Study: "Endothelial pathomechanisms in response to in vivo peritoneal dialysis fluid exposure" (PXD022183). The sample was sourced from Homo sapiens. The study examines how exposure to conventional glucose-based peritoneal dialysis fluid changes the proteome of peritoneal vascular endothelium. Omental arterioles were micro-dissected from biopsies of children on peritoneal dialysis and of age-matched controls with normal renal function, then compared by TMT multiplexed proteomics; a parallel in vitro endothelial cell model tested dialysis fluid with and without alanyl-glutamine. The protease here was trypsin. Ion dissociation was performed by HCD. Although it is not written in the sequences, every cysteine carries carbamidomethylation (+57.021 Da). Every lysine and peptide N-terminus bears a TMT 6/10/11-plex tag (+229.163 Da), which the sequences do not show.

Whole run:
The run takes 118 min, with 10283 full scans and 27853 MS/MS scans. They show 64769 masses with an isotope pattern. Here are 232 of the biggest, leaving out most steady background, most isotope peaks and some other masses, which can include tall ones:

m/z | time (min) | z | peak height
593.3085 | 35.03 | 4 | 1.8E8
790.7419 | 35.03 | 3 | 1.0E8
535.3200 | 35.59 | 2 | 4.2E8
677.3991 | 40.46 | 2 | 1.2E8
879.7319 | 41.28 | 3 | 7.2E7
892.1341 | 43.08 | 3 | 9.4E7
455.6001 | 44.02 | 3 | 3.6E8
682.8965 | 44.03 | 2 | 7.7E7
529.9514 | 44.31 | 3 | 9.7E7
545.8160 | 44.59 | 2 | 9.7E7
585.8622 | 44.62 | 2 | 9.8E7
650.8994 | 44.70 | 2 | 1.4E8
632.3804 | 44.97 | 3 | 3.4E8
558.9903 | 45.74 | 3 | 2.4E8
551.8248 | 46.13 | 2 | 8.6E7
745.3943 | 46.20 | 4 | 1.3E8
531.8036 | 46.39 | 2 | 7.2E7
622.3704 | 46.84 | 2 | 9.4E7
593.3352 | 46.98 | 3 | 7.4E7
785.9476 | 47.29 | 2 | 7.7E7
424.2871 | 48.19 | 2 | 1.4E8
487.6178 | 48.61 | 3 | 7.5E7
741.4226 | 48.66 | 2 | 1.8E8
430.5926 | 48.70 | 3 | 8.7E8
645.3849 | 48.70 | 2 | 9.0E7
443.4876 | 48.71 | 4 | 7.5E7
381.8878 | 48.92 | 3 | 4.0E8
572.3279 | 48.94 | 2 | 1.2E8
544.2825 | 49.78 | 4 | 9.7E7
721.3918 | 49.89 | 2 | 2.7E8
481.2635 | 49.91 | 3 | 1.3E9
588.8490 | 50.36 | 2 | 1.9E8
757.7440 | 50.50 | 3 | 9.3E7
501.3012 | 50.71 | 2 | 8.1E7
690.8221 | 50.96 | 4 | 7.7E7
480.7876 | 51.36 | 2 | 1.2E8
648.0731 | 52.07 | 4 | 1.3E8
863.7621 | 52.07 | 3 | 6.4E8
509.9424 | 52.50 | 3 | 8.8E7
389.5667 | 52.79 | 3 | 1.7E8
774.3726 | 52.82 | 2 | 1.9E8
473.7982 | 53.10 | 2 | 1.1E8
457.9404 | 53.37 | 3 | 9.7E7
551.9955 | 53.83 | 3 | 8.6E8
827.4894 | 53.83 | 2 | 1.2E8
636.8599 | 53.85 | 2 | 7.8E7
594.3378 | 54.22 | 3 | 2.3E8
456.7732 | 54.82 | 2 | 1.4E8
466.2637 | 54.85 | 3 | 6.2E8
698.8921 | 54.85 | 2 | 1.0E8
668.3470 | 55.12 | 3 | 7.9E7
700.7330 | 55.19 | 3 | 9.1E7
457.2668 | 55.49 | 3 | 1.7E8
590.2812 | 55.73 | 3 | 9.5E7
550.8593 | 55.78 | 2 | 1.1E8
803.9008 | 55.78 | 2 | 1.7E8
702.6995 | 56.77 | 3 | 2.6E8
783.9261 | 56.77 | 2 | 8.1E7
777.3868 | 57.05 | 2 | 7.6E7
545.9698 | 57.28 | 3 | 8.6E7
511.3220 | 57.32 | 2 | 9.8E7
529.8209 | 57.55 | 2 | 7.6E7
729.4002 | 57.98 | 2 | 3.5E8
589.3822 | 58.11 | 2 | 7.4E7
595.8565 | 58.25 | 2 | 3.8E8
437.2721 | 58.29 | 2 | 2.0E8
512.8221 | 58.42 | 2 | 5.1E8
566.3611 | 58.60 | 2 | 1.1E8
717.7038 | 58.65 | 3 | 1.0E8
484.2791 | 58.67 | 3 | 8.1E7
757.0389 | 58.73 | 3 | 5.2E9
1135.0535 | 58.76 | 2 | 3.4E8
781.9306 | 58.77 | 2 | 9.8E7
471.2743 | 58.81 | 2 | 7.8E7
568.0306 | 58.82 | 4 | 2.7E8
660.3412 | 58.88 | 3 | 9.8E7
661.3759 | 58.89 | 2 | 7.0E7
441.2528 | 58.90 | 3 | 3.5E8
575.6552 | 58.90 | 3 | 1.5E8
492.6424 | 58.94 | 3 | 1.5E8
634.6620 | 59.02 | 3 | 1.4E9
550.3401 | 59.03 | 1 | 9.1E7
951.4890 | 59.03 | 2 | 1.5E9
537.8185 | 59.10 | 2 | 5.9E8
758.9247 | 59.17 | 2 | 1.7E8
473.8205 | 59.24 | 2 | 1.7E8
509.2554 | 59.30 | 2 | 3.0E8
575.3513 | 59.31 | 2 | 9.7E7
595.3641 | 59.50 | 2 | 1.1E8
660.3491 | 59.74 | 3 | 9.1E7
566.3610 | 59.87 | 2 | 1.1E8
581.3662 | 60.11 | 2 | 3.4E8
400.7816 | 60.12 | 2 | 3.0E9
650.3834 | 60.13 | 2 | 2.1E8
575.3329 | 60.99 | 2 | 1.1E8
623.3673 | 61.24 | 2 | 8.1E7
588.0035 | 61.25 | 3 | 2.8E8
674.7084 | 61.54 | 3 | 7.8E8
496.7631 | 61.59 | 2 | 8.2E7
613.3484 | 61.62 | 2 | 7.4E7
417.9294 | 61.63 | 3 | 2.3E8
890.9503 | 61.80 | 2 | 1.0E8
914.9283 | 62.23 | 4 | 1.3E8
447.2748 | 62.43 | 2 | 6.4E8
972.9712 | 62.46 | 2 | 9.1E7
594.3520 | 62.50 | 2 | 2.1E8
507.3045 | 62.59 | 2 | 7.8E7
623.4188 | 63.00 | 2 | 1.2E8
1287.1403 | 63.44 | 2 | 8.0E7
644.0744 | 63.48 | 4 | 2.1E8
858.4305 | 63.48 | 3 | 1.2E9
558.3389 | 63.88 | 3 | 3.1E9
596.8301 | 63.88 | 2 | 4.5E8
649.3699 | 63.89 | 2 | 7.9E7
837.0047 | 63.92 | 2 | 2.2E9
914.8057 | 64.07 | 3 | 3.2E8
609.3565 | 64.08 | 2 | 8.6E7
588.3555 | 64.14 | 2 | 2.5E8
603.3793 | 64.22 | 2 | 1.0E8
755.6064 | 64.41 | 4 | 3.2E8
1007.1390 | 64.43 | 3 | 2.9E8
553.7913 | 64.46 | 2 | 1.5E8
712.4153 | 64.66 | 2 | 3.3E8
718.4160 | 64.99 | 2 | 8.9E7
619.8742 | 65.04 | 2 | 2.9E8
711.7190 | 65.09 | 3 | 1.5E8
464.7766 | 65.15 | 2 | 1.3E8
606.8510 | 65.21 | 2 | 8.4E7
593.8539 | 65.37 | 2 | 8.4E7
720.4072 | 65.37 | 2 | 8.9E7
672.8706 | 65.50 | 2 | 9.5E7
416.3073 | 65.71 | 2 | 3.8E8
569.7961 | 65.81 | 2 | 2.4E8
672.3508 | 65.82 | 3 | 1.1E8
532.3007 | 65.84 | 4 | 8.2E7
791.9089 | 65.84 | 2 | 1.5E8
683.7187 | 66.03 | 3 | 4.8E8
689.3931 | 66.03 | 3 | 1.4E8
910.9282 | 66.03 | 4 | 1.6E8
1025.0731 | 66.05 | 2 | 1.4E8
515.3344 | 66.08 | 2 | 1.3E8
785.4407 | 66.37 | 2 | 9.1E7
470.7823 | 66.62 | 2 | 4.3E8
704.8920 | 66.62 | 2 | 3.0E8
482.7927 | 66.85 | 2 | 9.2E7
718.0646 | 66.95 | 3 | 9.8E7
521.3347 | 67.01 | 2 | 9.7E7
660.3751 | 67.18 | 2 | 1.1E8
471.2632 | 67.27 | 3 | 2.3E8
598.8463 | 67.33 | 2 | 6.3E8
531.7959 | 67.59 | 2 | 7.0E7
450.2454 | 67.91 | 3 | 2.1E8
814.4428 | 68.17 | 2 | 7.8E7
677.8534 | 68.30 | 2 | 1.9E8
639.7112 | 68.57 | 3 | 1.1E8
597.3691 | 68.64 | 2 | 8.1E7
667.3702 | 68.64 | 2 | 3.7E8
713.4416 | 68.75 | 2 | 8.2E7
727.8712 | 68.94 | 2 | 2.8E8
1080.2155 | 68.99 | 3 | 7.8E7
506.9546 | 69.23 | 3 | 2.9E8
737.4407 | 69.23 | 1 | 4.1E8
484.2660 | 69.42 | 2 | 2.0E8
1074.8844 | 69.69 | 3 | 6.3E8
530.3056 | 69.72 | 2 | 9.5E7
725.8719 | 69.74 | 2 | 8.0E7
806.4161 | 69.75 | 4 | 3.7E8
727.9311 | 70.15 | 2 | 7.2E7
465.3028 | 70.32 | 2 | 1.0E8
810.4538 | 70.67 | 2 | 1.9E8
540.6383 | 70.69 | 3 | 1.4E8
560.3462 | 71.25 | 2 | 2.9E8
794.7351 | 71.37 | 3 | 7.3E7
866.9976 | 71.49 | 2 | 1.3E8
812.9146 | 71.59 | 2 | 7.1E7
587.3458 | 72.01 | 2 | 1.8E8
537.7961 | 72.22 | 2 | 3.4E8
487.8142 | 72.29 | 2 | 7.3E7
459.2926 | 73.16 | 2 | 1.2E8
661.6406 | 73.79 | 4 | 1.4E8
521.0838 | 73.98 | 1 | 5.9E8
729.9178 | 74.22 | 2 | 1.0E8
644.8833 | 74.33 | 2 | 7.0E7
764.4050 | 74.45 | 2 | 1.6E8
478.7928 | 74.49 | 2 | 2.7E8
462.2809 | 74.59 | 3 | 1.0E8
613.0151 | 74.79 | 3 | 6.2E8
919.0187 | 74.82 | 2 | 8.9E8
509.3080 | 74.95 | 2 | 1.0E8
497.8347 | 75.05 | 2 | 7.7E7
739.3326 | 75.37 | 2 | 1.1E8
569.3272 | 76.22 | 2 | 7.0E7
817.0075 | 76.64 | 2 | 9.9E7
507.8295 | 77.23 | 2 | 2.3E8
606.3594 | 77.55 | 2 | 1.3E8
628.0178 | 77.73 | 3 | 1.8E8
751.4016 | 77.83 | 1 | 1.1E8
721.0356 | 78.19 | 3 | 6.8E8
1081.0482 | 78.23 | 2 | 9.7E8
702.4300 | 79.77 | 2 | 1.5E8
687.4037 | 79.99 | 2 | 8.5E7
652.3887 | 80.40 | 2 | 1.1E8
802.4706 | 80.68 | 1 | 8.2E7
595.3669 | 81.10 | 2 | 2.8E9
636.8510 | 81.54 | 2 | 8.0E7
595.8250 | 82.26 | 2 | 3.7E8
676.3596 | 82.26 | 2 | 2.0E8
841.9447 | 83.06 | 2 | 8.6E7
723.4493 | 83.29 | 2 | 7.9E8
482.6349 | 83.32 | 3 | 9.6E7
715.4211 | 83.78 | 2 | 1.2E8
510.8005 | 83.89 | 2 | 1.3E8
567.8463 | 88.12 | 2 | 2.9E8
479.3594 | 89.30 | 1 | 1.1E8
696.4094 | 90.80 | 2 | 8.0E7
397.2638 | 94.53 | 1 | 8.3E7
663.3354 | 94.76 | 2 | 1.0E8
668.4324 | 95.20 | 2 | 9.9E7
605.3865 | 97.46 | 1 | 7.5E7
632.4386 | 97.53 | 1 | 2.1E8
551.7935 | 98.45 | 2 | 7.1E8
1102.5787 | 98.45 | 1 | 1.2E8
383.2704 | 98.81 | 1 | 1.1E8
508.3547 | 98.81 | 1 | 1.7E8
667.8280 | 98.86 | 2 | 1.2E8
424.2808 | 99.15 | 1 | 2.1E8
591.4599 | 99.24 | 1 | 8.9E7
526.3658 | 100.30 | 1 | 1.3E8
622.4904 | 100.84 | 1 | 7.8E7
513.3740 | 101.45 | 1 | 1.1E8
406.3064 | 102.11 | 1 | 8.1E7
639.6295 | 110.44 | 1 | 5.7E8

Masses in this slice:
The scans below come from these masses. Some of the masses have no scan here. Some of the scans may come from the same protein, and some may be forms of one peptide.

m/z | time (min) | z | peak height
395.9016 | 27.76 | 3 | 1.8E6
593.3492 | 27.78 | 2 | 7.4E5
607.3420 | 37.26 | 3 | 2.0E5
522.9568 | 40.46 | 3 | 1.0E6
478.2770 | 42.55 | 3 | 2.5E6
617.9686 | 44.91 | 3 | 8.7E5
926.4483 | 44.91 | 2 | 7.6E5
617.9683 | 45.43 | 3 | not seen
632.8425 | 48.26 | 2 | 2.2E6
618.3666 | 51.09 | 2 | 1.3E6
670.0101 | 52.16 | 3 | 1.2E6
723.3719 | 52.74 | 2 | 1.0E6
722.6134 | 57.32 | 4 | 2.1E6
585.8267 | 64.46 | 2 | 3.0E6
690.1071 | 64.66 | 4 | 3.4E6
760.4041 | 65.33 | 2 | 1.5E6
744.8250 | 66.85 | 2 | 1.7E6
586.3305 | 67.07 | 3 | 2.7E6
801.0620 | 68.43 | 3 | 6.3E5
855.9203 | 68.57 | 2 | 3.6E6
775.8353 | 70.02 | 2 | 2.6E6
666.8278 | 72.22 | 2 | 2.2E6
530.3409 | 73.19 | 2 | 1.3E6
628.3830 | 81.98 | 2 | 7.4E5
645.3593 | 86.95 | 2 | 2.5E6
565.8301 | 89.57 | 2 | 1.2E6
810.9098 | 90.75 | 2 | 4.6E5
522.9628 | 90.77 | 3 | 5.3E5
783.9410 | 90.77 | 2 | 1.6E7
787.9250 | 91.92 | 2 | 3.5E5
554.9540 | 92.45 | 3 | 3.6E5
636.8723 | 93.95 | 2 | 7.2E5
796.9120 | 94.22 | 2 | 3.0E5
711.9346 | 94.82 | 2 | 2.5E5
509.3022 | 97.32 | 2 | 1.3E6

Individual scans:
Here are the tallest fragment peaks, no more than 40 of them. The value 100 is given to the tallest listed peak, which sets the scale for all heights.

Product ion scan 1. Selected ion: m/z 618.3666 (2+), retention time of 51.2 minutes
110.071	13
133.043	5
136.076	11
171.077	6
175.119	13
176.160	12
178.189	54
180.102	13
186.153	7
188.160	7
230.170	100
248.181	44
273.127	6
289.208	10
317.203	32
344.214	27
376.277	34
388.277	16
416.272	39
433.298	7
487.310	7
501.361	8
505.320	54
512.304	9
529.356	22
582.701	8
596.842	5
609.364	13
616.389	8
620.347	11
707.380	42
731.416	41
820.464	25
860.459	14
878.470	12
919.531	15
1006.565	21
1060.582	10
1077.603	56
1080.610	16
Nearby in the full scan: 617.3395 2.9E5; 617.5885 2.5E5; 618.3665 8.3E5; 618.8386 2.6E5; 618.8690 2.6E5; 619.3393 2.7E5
ID: SVISDEK (prob. 99%)
Assigned peaks: tag ion (230.170), a(1) (289.208), b(1) (317.203), y(1) (376.277), a(2) (388.277), b(2) (416.272), y(2)-H2O (487.310), a(3) (501.361), y(2) (505.320), b(3) (529.356), precursor-H2O++ (609.364), b(4) (616.389), y(3) (620.347), y(4) (707.380), b(5) (731.416), y(5) (820.464), b(6) (860.459), y(6) (919.531)

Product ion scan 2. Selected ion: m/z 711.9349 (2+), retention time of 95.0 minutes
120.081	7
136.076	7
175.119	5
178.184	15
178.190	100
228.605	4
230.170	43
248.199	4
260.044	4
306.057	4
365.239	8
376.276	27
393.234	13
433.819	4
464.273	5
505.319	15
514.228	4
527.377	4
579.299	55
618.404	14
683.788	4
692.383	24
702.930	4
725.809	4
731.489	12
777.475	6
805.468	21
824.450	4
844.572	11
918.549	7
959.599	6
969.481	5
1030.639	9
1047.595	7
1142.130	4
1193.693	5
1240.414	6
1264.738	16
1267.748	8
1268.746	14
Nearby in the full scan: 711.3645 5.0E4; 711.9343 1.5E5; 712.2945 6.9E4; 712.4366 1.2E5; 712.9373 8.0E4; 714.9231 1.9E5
ID: YADLLLEK (prob. 99%)
Assigned peaks: Imm-Y (136.076), tag ion (230.170), a(1) (365.239), y(1) (376.276), b(1) (393.234), b(2) (464.273), y(2) (505.319), b(3) (579.299), y(3) (618.404), b(4) (692.383), precursor-H2O++ (702.930), y(4) (731.489), a(5) (777.475), b(5) (805.468), y(5) (844.572), b(6) (918.549), y(6) (959.599), y(7) (1030.639), b(7) (1047.595)

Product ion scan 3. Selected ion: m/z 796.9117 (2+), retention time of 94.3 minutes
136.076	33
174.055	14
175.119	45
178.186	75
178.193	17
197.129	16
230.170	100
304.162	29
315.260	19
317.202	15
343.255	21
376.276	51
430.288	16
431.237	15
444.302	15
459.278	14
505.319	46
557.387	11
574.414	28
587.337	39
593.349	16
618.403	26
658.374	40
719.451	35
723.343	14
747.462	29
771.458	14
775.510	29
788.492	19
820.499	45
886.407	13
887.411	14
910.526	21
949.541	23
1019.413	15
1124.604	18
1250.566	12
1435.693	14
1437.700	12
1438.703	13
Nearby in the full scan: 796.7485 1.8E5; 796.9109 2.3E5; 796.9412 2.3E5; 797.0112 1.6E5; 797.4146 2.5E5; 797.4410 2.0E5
ID: LTLW[Trp->Kynurenin]YYSEER (prob. 90%)
Assigned peaks: Imm-Y (136.076), y(1) (175.119), tag ion (230.170), y(2) (304.162), a(1) (315.260), b(1) (343.255), b(2) (444.302), b(3) (557.387), b(4) (747.462), b(5) (910.526), y(7)-NH3 (1019.413), y(9) (1250.566)

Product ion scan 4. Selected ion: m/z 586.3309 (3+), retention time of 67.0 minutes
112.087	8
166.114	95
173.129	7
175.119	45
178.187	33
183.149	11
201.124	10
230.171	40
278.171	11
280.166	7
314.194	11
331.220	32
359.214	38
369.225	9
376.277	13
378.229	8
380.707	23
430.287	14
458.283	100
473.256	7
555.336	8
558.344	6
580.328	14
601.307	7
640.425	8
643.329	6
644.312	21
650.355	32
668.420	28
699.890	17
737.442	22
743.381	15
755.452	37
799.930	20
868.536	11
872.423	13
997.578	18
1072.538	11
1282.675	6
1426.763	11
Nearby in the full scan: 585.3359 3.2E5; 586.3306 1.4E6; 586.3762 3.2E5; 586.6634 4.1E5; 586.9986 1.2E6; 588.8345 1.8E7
ID: EVPISLEVSQDRR (prob. 99%)
Assigned peaks: Imm-R-NH3 (112.087), y(2)++ (166.114), int(IS-CO) (173.129), y(1) (175.119), int(IS) (201.124), tag ion (230.171), y(2)-NH3 (314.194), y(2) (331.220), b(1) (359.214), y(6)++ (380.707), a(2) (430.287), b(2) (458.283), b(3) (555.336), precursor-H2O+++ (580.328), a(4) (640.425), y(5)-H2O (643.329), y(5)-NH3 (644.312), y(11)++ (650.355), b(4) (668.420), y(12)++ (699.890), b(5)-H2O (737.442), y(6)-NH3 (743.381), b(5) (755.452), b(6) (868.536), y(7)-NH3 (872.423), b(7) (997.578), y(9)-NH3 (1072.538), y(11)-NH3 (1282.675), b(11) (1426.763)

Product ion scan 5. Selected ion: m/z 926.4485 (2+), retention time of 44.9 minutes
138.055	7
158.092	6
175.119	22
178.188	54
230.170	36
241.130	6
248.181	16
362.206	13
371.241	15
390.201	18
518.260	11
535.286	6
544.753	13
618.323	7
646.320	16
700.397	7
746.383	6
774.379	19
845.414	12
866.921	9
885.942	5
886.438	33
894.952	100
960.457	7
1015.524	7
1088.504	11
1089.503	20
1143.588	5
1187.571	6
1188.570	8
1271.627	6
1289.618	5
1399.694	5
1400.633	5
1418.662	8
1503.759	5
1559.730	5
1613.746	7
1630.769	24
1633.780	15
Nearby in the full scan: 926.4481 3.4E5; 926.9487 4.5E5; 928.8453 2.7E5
ID: CQQQANEVTEIM[Oxidation]R (prob. 99%)
Assigned peaks: y(1)-NH3 (158.092), y(1) (175.119), tag ion (230.170), a(1) (362.206), y(3)-CH4SO (371.241), b(1) (390.201), b(2) (518.260), a(3) (618.323), b(3) (646.320), y(6)-CH4SO (700.397), y(6)-H2O (746.383), b(4) (774.379), b(5) (845.414), b(7) (1088.504), b(8) (1187.571), y(10)-H2O (1188.570), b(10)-NH3 (1400.633)

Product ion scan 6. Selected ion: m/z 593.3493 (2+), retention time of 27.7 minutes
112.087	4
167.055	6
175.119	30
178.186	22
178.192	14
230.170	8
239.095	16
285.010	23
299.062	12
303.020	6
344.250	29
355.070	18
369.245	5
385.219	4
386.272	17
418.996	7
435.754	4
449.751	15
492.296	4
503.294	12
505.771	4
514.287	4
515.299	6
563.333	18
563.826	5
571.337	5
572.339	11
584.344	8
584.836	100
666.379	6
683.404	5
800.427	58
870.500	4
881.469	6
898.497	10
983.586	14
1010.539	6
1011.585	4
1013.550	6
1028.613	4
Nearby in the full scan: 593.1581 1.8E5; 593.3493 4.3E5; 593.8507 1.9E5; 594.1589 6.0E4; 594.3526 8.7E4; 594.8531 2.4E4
ID: RPAETNLR (prob. 85%)
Assigned peaks: Imm-R-NH3 (112.087), y(1) (175.119), tag ion (230.170), y(3)-NH3 (385.219), b(1) (386.272), b(6)++ (449.751), y(4) (503.294), precursor-H2O++ (584.344), precursor-NH3++ (584.836), b(4)-NH3 (666.379), b(4) (683.404), y(7) (800.427), a(6) (870.500), b(6)-NH3 (881.469), b(6) (898.497), a(7) (983.586), b(7) (1011.585)

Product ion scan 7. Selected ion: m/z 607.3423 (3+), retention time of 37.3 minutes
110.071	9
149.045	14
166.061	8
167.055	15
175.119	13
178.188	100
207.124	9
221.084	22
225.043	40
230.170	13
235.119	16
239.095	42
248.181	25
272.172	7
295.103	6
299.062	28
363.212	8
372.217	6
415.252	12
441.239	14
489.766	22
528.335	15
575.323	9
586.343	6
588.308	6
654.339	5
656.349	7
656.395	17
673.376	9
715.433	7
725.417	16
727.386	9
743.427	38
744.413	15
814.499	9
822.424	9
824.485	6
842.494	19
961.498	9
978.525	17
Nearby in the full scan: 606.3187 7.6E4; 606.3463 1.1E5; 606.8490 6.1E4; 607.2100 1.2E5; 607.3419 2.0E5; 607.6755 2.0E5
ID: ANLQSVPHASASRPR (prob. 99%)
Assigned peaks: Imm-H (110.071), y(1) (175.119), tag ion (230.170), y(2) (272.172), b(2) (415.252), y(8)++ (441.239), y(9)++ (489.766), b(3) (528.335), y(5) (586.343), y(6)-NH3 (656.349), b(4) (656.395), y(6) (673.376), a(5) (715.433), b(5)-H2O (725.417), y(7)-NH3 (727.386), b(5) (743.427), y(7) (744.413), a(6) (814.499), b(6)-H2O (824.485), b(6) (842.494), y(9)-NH3 (961.498), y(9) (978.525)

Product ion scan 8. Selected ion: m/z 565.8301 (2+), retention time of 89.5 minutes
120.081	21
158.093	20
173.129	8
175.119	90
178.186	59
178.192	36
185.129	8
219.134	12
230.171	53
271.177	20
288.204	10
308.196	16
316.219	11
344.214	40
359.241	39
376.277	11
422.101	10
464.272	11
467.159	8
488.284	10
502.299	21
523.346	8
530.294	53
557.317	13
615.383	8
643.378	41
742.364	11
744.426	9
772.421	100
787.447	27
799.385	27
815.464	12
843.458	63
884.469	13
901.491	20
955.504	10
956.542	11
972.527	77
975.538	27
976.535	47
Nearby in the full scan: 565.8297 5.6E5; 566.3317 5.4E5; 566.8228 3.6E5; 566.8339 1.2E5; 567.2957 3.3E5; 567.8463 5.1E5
ID: NWIEALR (prob. 99%)
Assigned peaks: y(1)-NH3 (158.093), y(1) (175.119), int(AL) (185.129), tag ion (230.171), y(2)-NH3 (271.177), y(2) (288.204), a(1) (316.219), b(1) (344.214), y(3) (359.241), y(4) (488.284), a(2) (502.299), b(2) (530.294), precursor-NH3++ (557.317), a(3) (615.383), b(3) (643.378), a(4) (744.426), b(4) (772.421), y(6) (787.447), a(5) (815.464), b(5) (843.458), b(6) (956.542)

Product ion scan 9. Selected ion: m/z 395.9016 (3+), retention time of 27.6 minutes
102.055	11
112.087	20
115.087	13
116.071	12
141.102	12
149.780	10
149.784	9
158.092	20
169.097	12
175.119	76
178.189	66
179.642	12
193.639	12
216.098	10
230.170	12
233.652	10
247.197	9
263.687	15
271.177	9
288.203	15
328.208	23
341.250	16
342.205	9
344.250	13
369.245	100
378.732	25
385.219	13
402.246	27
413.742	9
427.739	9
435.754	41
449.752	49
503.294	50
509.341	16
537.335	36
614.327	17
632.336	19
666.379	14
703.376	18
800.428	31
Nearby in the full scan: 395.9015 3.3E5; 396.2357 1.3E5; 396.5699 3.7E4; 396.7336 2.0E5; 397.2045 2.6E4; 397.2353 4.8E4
Same neutral mass as scan 6, at another charge and at about the same time. Recurring here: that scan's b(6)++, y(1), y(4) and y(7).
ID: RPAETNLR (prob. 99%)
Assigned peaks: Imm-E (102.055), Imm-R-NH3 (112.087), int(PA-CO) (141.102), y(1)-NH3 (158.092), int(PA) (169.097), y(1) (175.119), b(1)++ (193.639), int(TN) (216.098), tag ion (230.170), b(2)-NH3++ (233.652), y(2)-NH3 (271.177), y(2) (288.203), b(4)++ (342.205), y(3)-NH3 (385.219), y(3) (402.246), b(6)++ (449.752), y(4) (503.294), b(3)-NH3 (537.335), y(5)-H2O (614.327), y(5) (632.336), b(4)-NH3 (666.379), y(6) (703.376), y(7) (800.428)

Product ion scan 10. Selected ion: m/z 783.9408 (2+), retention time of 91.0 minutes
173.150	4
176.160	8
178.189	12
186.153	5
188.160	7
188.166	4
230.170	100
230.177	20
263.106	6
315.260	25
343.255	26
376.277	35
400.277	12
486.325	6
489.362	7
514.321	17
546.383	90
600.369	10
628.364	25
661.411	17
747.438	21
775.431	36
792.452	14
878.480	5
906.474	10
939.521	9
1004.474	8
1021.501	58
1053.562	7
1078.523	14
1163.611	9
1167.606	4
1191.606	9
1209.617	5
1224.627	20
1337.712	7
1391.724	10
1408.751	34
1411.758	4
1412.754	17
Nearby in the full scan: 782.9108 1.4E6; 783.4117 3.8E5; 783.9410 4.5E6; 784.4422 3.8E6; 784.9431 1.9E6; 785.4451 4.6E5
ID: IGNNFMDGLK (prob. 99%)
Assigned peaks: tag ion (230.170), a(1) (315.260), b(1) (343.255), y(1) (376.277), b(2) (400.277), a(3) (486.325), y(2) (489.362), b(3) (514.321), y(3) (546.383), a(4) (600.369), b(4) (628.364), y(4) (661.411), a(5) (747.438), b(5) (775.431), y(5) (792.452), a(6) (878.480), b(6) (906.474), y(6) (939.521), b(7)-NH3 (1004.474), b(7) (1021.501), y(7) (1053.562), b(8) (1078.523), a(9) (1163.611), y(8) (1167.606), b(9) (1191.606), y(9) (1224.627)

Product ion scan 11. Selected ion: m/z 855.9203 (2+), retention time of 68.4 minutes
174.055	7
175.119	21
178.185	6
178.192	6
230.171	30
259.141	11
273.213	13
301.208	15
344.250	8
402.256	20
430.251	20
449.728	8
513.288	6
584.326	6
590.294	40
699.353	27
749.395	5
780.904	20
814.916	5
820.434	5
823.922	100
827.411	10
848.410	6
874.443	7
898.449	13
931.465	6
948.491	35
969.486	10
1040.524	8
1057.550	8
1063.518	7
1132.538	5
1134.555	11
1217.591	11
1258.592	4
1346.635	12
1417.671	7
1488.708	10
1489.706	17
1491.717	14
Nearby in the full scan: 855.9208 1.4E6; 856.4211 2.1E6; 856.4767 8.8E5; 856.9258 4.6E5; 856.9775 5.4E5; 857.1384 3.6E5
ID: AEM[Oxidation]ADQAAAW[Dioxidation]LTR (prob. 85%)
Assigned peaks: y(1) (175.119), tag ion (230.171), y(2)-NH3 (259.141), a(1) (273.213), b(1) (301.208), a(2) (402.256), b(2) (430.251), b(3)-CH4SO (513.288), b(4)-CH4SO (584.326), y(4)-NH3 (590.294), b(5)-CH4SO (699.353), y(6) (749.395), y(7) (820.434), precursor-CH4SO++ (823.922), b(6)-CH4SO (827.411), b(7)-CH4SO (898.449), y(8)-NH3 (931.465), y(8) (948.491), b(8)-CH4SO (969.486), b(9)-CH4SO (1040.524), y(9) (1063.518), y(10) (1134.555), y(11)-CH4SO (1217.591), b(10)-CH4SO (1258.592), y(12)-CH4SO (1346.635), b(11)-H2O (1417.671)

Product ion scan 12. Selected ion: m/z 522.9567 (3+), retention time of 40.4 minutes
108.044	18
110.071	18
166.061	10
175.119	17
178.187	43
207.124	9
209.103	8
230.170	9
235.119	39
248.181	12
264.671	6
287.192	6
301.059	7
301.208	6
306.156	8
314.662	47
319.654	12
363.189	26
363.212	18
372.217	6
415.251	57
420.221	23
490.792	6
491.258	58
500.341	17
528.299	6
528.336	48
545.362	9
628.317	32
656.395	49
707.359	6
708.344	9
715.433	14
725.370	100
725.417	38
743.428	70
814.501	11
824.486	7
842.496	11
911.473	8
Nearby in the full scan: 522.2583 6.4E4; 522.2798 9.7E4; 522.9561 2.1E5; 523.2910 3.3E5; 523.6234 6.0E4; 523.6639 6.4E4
Relative to scan 7, the neutral mass is about 253.16 Da lighter. The peaks in common include that scan's b(2), b(3), b(4), b(5), b(6) and y(1). Moved by the same mass, divided by the ion's charge: that scan's y(6) to 420.221 (y(4) here), y(7) to 491.258 (y(5) here), y(8)++ to 314.662 (y(6)++ here), y(9) to 725.370 (y(7) here), y(9)++ to 363.189 (y(7)++ here).
ID: ANLQSVPHASASR (prob. 99%)
Assigned peaks: Imm-H (110.071), y(1) (175.119), int(PH-CO) (207.124), int(HA) (209.103), tag ion (230.170), int(PH) (235.119), b(1) (301.208), int(PHA) (306.156), y(6)++ (314.662), y(7)++ (363.189), b(2) (415.251), y(4) (420.221), y(5) (491.258), a(3) (500.341), b(3) (528.336), y(6) (628.317), b(4) (656.395), y(7)-H2O (707.359), y(7)-NH3 (708.344), a(5) (715.433), y(7) (725.370), b(5)-H2O (725.417), b(5) (743.428), a(6) (814.501), b(6)-H2O (824.486), b(6) (842.496), y(9) (911.473)

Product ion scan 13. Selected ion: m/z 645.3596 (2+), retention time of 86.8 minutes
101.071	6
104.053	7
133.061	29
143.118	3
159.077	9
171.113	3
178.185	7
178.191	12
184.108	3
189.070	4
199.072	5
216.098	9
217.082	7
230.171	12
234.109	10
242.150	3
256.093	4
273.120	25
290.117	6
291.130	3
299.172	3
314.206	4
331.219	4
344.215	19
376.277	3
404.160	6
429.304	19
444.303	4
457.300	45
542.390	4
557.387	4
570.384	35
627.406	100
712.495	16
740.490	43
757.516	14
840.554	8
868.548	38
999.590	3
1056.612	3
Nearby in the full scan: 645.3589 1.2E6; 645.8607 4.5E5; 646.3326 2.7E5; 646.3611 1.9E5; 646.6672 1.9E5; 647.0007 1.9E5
ID: NIIGLQMGTN (prob. 99%)
Assigned peaks: Imm-Q (101.071), Imm-M (104.053), y(1) (133.061), int(IG-CO) (143.118), int(GT) (159.077), int(IG) (171.113), int(MG) (189.070), y(2)-H2O (216.098), y(2)-NH3 (217.082), tag ion (230.171), y(2) (234.109), int(LQ) (242.150), y(3)-H2O (273.120), int(MGT) (290.117), y(3) (291.130), int(GLQ) (299.172), b(1) (344.215), y(4)-H2O (404.160), a(2) (429.304), b(2) (457.300), a(3) (542.390), b(3) (570.384), b(4) (627.406), a(5) (712.495), b(5) (740.490), a(6) (840.554), b(6) (868.548), b(7) (999.590), b(8) (1056.612)

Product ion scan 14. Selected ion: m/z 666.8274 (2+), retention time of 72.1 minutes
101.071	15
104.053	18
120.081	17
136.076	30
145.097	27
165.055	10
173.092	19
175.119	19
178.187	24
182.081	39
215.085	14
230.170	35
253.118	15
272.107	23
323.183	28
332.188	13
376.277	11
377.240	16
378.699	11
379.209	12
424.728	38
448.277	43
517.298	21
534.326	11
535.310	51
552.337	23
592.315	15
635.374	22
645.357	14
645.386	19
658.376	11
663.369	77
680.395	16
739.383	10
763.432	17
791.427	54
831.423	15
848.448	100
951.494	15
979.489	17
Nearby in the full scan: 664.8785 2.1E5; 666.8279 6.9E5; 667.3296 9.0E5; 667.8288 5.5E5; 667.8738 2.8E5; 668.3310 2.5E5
ID: FASQQGMTAY (prob. 99%)
Assigned peaks: Imm-Q (101.071), Imm-M (104.053), Imm-F (120.081), Imm-Y (136.076), int(TA-CO) (145.097), int(TA) (173.092), y(1) (182.081), tag ion (230.170), y(2) (253.118), b(1) (377.240), b(2) (448.277), b(3)-H2O (517.298), b(3) (535.310), a(4) (635.374), b(4)-H2O (645.357), b(4) (663.369), a(5) (763.432), b(5) (791.427), b(6)-NH3 (831.423), b(6) (848.448), a(7) (951.494), b(7) (979.489)

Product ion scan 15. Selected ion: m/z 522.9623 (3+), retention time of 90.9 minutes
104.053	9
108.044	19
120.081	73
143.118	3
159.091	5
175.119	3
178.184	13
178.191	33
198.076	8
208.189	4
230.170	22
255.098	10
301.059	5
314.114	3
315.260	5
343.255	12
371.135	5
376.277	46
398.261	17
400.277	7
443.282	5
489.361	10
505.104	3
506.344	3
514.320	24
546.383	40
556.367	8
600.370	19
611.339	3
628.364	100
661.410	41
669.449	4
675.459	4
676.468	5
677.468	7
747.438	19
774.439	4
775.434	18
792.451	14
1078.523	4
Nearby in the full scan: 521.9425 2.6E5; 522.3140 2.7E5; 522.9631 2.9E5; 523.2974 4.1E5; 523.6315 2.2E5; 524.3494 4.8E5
Same neutral mass as scan 10, at another charge and at about the same time. Shared peaks include scan 10's b(4), b(5), b(8), y(1), y(2), y(3), y(4) and y(5).
ID: IGNNFMDGLK (prob. 99%)
Assigned peaks: Imm-M (104.053), Imm-F (120.081), tag ion (230.170), a(1) (315.260), b(1) (343.255), y(1) (376.277), b(2) (400.277), y(2) (489.361), b(3) (514.320), y(3) (546.383), a(4) (600.370), b(4)-NH3 (611.339), b(4) (628.364), y(4) (661.410), a(5) (747.438), y(5)-H2O (774.439), b(5) (775.434), y(5) (792.451), b(8) (1078.523)

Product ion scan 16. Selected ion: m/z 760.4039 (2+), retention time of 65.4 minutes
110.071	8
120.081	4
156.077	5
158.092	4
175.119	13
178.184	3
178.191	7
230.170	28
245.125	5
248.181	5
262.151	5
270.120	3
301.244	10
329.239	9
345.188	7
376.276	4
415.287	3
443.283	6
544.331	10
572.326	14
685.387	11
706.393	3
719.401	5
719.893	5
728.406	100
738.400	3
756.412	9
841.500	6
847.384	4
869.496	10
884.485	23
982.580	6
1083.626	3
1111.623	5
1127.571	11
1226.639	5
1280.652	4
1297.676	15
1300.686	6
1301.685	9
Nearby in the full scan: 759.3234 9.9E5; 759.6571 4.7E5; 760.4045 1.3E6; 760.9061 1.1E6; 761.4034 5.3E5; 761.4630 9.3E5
ID: VNEPSILEM[Oxidation]SR (prob. 99%)
Assigned peaks: y(1)-NH3 (158.092), y(1) (175.119), tag ion (230.170), y(2)-NH3 (245.125), y(2) (262.151), a(1) (301.244), b(1) (329.239), y(3)-CH4SO (345.188), a(2) (415.287), b(2) (443.283), a(3) (544.331), b(3) (572.326), precursor-CH4SO++ (728.406), b(5)-H2O (738.400), b(5) (756.412), a(6) (841.500), b(6) (869.496), y(8)-CH4SO (884.485), b(7) (982.580), a(8) (1083.626), b(8) (1111.623), y(10)-CH4SO (1127.571)

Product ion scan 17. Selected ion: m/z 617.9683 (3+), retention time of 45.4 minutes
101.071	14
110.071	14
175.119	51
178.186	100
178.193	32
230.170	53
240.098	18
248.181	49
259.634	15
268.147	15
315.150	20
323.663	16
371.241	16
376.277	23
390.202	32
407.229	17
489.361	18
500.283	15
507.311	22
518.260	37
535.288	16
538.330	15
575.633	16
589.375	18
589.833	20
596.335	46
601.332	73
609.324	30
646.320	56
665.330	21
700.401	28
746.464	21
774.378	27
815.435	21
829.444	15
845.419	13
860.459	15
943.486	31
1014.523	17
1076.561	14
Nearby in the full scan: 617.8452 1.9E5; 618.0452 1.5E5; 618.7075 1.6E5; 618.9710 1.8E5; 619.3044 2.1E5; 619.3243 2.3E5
The same neutral mass as scan 5, at another charge. The peaks in common include scan 5's b(1), b(2), b(3), b(4), b(5) and y(1).
ID: CQQQANEVTEIM[Oxidation]R (prob. 99%)
Assigned peaks: Imm-Q (101.071), y(1) (175.119), tag ion (230.170), y(3)-CH4SO (371.241), b(1) (390.202), y(4)-CH4SO (500.283), b(2) (518.260), y(5)-CH4SO (601.332), b(3) (646.320), y(5) (665.330), y(6)-CH4SO (700.401), b(4) (774.378), y(7)-CH4SO (829.444), b(5) (845.419), y(8)-CH4SO (943.486), y(9)-CH4SO (1014.523)

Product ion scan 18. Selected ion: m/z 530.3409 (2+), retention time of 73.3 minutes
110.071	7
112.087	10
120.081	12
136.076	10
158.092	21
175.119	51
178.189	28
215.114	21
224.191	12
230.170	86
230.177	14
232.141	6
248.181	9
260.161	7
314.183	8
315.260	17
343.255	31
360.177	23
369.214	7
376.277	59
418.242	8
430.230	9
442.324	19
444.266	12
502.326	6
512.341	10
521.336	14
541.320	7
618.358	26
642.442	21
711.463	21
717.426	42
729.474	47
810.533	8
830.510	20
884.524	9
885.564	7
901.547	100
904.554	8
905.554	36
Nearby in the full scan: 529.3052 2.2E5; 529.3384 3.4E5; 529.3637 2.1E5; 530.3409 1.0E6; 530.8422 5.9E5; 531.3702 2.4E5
ID: LVSISVGR (prob. 99%)
Assigned peaks: Imm-R-NH3 (112.087), y(1)-NH3 (158.092), y(1) (175.119), y(2)-NH3 (215.114), tag ion (230.170), y(2) (232.141), y(3)-NH3 (314.183), a(1) (315.260), b(1) (343.255), y(4) (418.242), b(2) (442.324), precursor-H2O++ (521.336), y(6) (618.358), b(4) (642.442), b(5)-H2O (711.463), y(7) (717.426), b(5) (729.474), b(6)-H2O (810.533), b(7) (885.564)

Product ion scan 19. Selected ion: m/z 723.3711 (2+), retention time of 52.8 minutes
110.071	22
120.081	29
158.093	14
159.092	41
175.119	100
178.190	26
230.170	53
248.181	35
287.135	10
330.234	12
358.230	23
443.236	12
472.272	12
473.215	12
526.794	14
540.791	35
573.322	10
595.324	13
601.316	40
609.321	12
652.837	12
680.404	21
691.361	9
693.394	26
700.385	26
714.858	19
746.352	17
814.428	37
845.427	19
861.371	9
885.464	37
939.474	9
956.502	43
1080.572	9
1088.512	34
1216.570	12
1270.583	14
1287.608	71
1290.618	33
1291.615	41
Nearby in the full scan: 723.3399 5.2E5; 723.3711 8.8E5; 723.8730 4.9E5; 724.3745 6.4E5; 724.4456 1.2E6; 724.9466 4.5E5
ID: QNEVNAAWER (prob. 99%)
Assigned peaks: y(1)-NH3 (158.093), Imm-W (159.092), y(1) (175.119), tag ion (230.170), y(2)-NH3 (287.135), a(1) (330.234), b(1) (358.230), b(2) (472.272), y(3)-NH3 (473.215), a(3) (573.322), b(3) (601.316), b(4) (700.385), precursor-NH3++ (714.858), b(5) (814.428), y(7) (845.427), b(6) (885.464), b(7)-NH3 (939.474), b(7) (956.502), y(9) (1088.512)

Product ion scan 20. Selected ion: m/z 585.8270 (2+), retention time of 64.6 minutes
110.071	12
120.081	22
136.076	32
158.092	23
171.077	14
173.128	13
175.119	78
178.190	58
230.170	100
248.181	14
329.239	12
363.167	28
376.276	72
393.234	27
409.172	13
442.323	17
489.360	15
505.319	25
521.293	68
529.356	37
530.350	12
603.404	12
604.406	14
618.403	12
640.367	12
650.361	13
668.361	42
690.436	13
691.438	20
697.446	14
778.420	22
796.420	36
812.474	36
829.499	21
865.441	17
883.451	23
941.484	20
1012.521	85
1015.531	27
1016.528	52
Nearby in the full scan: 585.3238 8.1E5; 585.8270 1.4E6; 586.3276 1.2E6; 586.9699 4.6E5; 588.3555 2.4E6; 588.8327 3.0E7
ID: YQFQSLR (prob. 99%)
Assigned peaks: Imm-F (120.081), Imm-Y (136.076), y(1)-NH3 (158.092), y(1) (175.119), tag ion (230.170), int(FQS) (363.167), b(1) (393.234), b(2) (521.293), a(3) (640.367), y(5) (650.361), b(3) (668.361), y(6) (778.420), b(4) (796.420), b(5)-H2O (865.441), b(5) (883.451)

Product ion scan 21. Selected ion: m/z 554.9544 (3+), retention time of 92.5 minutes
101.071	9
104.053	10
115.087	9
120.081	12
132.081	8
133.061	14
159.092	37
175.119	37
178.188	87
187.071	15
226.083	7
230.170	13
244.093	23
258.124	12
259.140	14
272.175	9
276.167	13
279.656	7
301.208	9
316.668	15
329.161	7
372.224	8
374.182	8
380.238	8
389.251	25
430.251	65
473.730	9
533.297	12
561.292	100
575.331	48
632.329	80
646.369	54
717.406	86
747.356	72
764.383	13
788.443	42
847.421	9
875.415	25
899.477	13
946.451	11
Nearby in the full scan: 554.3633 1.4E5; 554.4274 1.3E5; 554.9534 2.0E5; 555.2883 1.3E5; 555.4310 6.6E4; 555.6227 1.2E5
Compared with scan 11, the neutral mass is about 47.98 Da lighter. Shared peaks include scan 11's b(1), b(2) and y(1).
ID: AEMADQAAAWLTR (prob. 99%)
Assigned peaks: Imm-Q (101.071), Imm-M (104.053), Imm-W (159.092), y(1) (175.119), int(AD) (187.071), tag ion (230.170), int(DQ) (244.093), int(AW) (258.124), y(2)-NH3 (259.140), y(2) (276.167), y(4)-NH3++ (279.656), b(1) (301.208), int(AAW) (329.161), y(3)-NH3 (372.224), y(3) (389.251), b(2) (430.251), a(3) (533.297), b(3) (561.292), y(4) (575.331), b(4) (632.329), y(5) (646.369), y(6) (717.406), b(5) (747.356), y(7) (788.443), a(6) (847.421), b(6) (875.415), y(8)-NH3 (899.477), b(7) (946.451)

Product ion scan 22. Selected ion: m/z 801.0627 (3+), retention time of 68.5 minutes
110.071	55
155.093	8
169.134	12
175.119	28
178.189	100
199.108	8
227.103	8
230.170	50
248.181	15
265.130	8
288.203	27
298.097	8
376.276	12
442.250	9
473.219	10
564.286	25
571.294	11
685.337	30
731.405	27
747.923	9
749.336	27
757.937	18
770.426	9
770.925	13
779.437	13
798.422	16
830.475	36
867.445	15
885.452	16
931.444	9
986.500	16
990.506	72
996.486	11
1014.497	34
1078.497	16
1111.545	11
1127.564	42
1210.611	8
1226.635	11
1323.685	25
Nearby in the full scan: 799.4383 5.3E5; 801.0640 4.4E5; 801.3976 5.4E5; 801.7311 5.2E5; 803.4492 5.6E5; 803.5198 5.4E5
ID: M[Oxidation]EENLSEPVHCVSLNEIR (prob. 99%)
Assigned peaks: Imm-H (110.071), y(1) (175.119), int(EP-CO) (199.108), int(EP) (227.103), tag ion (230.170), y(2) (288.203), int(HC) (298.097), b(2)-CH4SO (442.250), y(9)++ (564.286), b(3)-CH4SO (571.294), b(4)-CH4SO (685.337), y(6) (731.405), b(4) (749.336), b(5)-CH4SO (798.422), y(7) (830.475), b(6)-CH4SO (885.452), b(6)-H2O (931.444), y(8) (990.506), b(7)-CH4SO (1014.497), b(7) (1078.497), b(8)-CH4SO (1111.545), y(9) (1127.564), b(9)-CH4SO (1210.611), y(10) (1226.635), y(11) (1323.685)

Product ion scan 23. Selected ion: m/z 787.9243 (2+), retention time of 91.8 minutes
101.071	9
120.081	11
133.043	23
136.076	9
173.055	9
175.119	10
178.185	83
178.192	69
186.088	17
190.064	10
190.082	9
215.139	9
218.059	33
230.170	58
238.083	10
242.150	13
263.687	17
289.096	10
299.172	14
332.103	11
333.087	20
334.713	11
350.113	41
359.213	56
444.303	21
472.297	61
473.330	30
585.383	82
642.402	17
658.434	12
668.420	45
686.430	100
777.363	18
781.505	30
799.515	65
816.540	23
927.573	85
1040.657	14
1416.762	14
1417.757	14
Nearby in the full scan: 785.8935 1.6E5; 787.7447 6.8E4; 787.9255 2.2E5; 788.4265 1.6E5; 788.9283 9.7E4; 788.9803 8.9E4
ID: EIITLQLGQCGN (prob. 99%)
Assigned peaks: Imm-Q (101.071), Imm-C(cam) (133.043), y(2)-NH3 (173.055), int(GQ) (186.088), int(CG-CO) (190.064), y(2) (190.082), int(IT) (215.139), int(CG) (218.059), tag ion (230.170), int(LQ) (242.150), int(QC) (289.096), int(QLG) (299.172), y(3)-H2O (332.103), y(3)-NH3 (333.087), y(3) (350.113), b(1) (359.213), a(2) (444.303), b(2) (472.297), b(3) (585.383), a(4) (658.434), b(4)-H2O (668.420), b(4) (686.430), b(5)-H2O (781.505), b(5) (799.515), b(6) (927.573), b(7) (1040.657)

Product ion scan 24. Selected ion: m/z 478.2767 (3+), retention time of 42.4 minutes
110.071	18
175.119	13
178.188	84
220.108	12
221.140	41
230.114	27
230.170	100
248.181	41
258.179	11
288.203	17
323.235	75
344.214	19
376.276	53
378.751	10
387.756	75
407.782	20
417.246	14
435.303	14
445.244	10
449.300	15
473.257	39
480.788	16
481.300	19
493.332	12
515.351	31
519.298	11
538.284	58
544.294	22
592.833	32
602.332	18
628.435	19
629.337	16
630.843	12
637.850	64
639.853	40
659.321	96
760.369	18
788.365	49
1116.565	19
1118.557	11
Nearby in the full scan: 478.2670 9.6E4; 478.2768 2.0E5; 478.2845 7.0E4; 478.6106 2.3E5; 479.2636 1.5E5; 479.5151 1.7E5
ID: NEADELRK (prob. 99%)
Assigned peaks: tag ion (230.170), y(2)-NH3++ (258.179), y(3)++ (323.235), b(1) (344.214), y(1) (376.276), y(4)-H2O++ (378.751), y(4)++ (387.756), b(2) (473.257), y(6)++ (480.788), y(2)-NH3 (515.351), b(3) (544.294), y(3)-NH3 (628.435), b(4) (659.321), a(5) (760.369), b(5) (788.365)

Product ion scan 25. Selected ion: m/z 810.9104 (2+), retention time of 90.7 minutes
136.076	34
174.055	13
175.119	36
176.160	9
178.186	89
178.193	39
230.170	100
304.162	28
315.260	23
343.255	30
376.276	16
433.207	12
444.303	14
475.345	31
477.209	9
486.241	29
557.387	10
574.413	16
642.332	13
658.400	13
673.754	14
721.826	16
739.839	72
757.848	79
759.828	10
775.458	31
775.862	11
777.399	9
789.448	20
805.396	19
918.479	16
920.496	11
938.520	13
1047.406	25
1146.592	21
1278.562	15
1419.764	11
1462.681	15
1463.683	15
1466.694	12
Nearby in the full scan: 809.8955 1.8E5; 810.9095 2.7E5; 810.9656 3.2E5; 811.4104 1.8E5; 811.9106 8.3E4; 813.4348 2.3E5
Against scan 3, this peptide measures about 28.00 Da heavier. Recurring here: that scan's b(1), b(2), b(3), y(1) and y(2). Moved by the same mass: that scan's b(4) to 775.458, b(5) to 938.520, y(9) to 1278.562.
ID: LTLW[Dioxidation]YYSEER (prob. 90%)
Assigned peaks: Imm-Y (136.076), y(1) (175.119), tag ion (230.170), y(2) (304.162), a(1) (315.260), b(1) (343.255), y(3) (433.207), b(2) (444.303), b(3) (557.387), b(4) (775.458), b(5) (938.520), y(7)-NH3 (1047.406), y(9) (1278.562)

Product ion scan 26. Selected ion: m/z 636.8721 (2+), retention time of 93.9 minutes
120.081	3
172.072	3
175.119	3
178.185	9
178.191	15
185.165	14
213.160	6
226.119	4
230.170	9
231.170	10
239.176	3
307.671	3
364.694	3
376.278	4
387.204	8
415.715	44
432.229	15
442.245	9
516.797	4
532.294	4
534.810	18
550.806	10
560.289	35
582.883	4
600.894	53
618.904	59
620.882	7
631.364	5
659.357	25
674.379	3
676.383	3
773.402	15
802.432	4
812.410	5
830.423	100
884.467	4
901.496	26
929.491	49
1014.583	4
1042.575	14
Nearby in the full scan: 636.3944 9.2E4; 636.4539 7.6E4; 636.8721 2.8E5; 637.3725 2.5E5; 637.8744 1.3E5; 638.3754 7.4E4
ID: SDQVNGVLVL (prob. 99%)
Assigned peaks: int(NG) (172.072), y(2)-H2O (213.160), tag ion (230.170), y(2) (231.170), b(2) (432.229), a(3) (532.294), b(3) (560.289), a(4) (631.364), b(4) (659.357), b(5) (773.402), a(6) (802.432), b(6)-H2O (812.410), b(6) (830.423), a(7) (901.496), b(7) (929.491), a(8) (1014.583), b(8) (1042.575)

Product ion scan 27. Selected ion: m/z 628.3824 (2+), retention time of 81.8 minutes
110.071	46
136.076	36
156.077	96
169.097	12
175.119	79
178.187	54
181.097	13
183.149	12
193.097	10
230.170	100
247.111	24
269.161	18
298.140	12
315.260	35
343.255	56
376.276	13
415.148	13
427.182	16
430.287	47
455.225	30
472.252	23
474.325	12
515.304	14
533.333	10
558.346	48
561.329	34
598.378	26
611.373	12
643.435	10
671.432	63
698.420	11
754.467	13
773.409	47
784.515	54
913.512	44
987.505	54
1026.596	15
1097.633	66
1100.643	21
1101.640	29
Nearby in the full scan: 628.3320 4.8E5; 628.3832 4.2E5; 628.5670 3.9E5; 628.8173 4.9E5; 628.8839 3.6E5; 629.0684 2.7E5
ID: LSQLLPAER (prob. 99%)
Assigned peaks: y(1) (175.119), tag ion (230.170), int(PAE) (298.140), a(1) (315.260), b(1) (343.255), b(2) (430.287), y(4)-NH3 (455.225), y(4) (472.252), b(3) (558.346), a(4) (643.435), b(4) (671.432), y(6) (698.420), b(5) (784.515), y(8) (913.512)

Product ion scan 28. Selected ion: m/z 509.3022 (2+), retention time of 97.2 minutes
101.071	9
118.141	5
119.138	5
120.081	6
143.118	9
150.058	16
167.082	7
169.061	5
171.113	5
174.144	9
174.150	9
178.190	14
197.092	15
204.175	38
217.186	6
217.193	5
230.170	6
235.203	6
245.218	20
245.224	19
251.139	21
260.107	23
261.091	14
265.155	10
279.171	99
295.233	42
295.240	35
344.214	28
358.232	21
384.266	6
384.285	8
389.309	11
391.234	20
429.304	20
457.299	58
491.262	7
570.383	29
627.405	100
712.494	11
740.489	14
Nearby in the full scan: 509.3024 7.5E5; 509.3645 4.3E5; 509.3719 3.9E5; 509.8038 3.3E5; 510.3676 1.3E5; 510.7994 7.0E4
Against scan 13, this peptide measures about 272.11 Da lighter. The peaks in common include scan 13's b(1), b(2), b(3), b(4) and b(5).
ID: NIIGLQM (prob. 99%)
Assigned peaks: Imm-Q (101.071), y(1) (150.058), tag ion (230.170), y(2)-H2O (260.107), y(2)-NH3 (261.091), b(1) (344.214), a(2) (429.304), b(2) (457.299), b(3) (570.383), b(4) (627.405), a(5) (712.494), b(5) (740.489)

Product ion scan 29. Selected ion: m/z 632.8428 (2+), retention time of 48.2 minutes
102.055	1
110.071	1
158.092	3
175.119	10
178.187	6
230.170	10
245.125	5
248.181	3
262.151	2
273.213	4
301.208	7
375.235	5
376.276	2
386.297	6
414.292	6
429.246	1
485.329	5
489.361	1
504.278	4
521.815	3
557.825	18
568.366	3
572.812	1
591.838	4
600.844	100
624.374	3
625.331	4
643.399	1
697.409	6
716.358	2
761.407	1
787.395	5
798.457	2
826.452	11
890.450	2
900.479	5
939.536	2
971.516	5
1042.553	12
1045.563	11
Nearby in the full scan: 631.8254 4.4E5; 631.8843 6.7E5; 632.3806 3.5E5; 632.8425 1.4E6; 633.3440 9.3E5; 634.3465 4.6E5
ID: AIAM[Oxidation]EEISR (prob. 99%)
Assigned peaks: Imm-E (102.055), y(1)-NH3 (158.092), y(1) (175.119), tag ion (230.170), y(2)-NH3 (245.125), y(2) (262.151), a(1) (273.213), b(1) (301.208), y(3) (375.235), a(2) (386.297), b(2) (414.292), b(3) (485.329), y(4) (504.278), b(4)-CH4SO (568.366), precursor-CH4SO++ (600.844), b(5)-CH4SO (697.409), y(6)-CH4SO (716.358), b(5) (761.407), y(7)-CH4SO (787.395), b(6)-CH4SO (826.452), b(6) (890.450), y(8)-CH4SO (900.479), b(7)-CH4SO (939.536)

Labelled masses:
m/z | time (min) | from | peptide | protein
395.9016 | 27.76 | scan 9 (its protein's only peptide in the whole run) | RPAETNLR | GLUL (rests on one peptide)
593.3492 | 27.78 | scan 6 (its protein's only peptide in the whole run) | RPAETNLR | GLUL (rests on one peptide)
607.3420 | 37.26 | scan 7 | ANLQSVPHASASRPR | APOL1
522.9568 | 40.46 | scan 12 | ANLQSVPHASASR | APOL1
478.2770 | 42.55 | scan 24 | NEADELRK | APOL1
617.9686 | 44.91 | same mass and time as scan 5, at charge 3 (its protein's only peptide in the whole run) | CQQQANEVTEIM[Oxidation]R | VAMP5 (rests on one peptide)
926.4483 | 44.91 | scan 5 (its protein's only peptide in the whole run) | CQQQANEVTEIM[Oxidation]R | VAMP5 (rests on one peptide)
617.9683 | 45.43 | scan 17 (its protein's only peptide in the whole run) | CQQQANEVTEIM[Oxidation]R | VAMP5 (rests on one peptide)
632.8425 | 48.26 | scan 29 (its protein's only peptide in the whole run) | AIAM[Oxidation]EEISR | ACADS (rests on one peptide)
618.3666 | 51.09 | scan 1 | SVISDEK | SYNM
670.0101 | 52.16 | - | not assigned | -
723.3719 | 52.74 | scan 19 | QNEVNAAWER | SPTA1
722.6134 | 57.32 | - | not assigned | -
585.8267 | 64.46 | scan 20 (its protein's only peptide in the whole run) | YQFQSLR | ACSM5 (rests on one peptide)
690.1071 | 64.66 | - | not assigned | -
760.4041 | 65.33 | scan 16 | VNEPSILEM[Oxidation]SR | APOL1
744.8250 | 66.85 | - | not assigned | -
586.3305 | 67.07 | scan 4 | EVPISLEVSQDRR | SYNM
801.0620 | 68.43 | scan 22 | M[Oxidation]EENLSEPVHCVSLNEIR | SPTA1
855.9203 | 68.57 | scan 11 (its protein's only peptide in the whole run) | AEM[Oxidation]ADQAAAW[Dioxidation]LTR | C4B (rests on one peptide)
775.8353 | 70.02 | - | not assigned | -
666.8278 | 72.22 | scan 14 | FASQQGMTAY | CNN1
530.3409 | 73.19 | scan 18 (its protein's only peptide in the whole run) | LVSISVGR | SUSD5 (rests on one peptide)
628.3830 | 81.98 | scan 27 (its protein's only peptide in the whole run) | LSQLLPAER | SNX15 (rests on one peptide)
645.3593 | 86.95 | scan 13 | NIIGLQMGTN | CNN1
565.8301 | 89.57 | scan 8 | NWIEALR | TRIOBP
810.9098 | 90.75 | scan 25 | LTLW[Dioxidation]YYSEER | ESYT1
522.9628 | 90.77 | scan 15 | IGNNFMDGLK | CNN1
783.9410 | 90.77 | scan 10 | IGNNFMDGLK | CNN1
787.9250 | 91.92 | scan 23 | EIITLQLGQCGN | TUBG2 (or a close relative)
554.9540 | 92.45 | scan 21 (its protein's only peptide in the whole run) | AEMADQAAAWLTR | C4B (rests on one peptide)
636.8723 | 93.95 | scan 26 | SDQVNGVLVL | CAVIN1
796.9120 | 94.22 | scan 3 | LTLW[Trp->Kynurenin]YYSEER | ESYT1
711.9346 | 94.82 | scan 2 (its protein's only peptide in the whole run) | YADLLLEK | CDC5L (rests on one peptide)
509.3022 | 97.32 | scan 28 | NIIGLQM | CNN1

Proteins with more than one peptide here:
- Scans 1 and 4: 2 peptides of Synemin (SYNM, O15061). These scans cover residues 576-588 and 1540-1546 of its 1565 residues.
- Scans 7, 12, 16 and 24: 4 peptides of Apolipoprotein L1 (APOL1, O14791). These scans cover residues 106-113, 291-305 and 321-331 of its 398 residues.
- Scans 10, 13, 14, 15 and 28: 4 peptides of Calponin-1 (CNN1, P51911). These scans cover residues 46-55, 162-171 and 173-182 of its 297 residues.
- Scans 19 and 22: 2 peptides of Spectrin alpha chain, erythrocytic 1 (SPTA1, P02549). These scans cover residues 239-248 and 2062-2079 of its 2419 residues.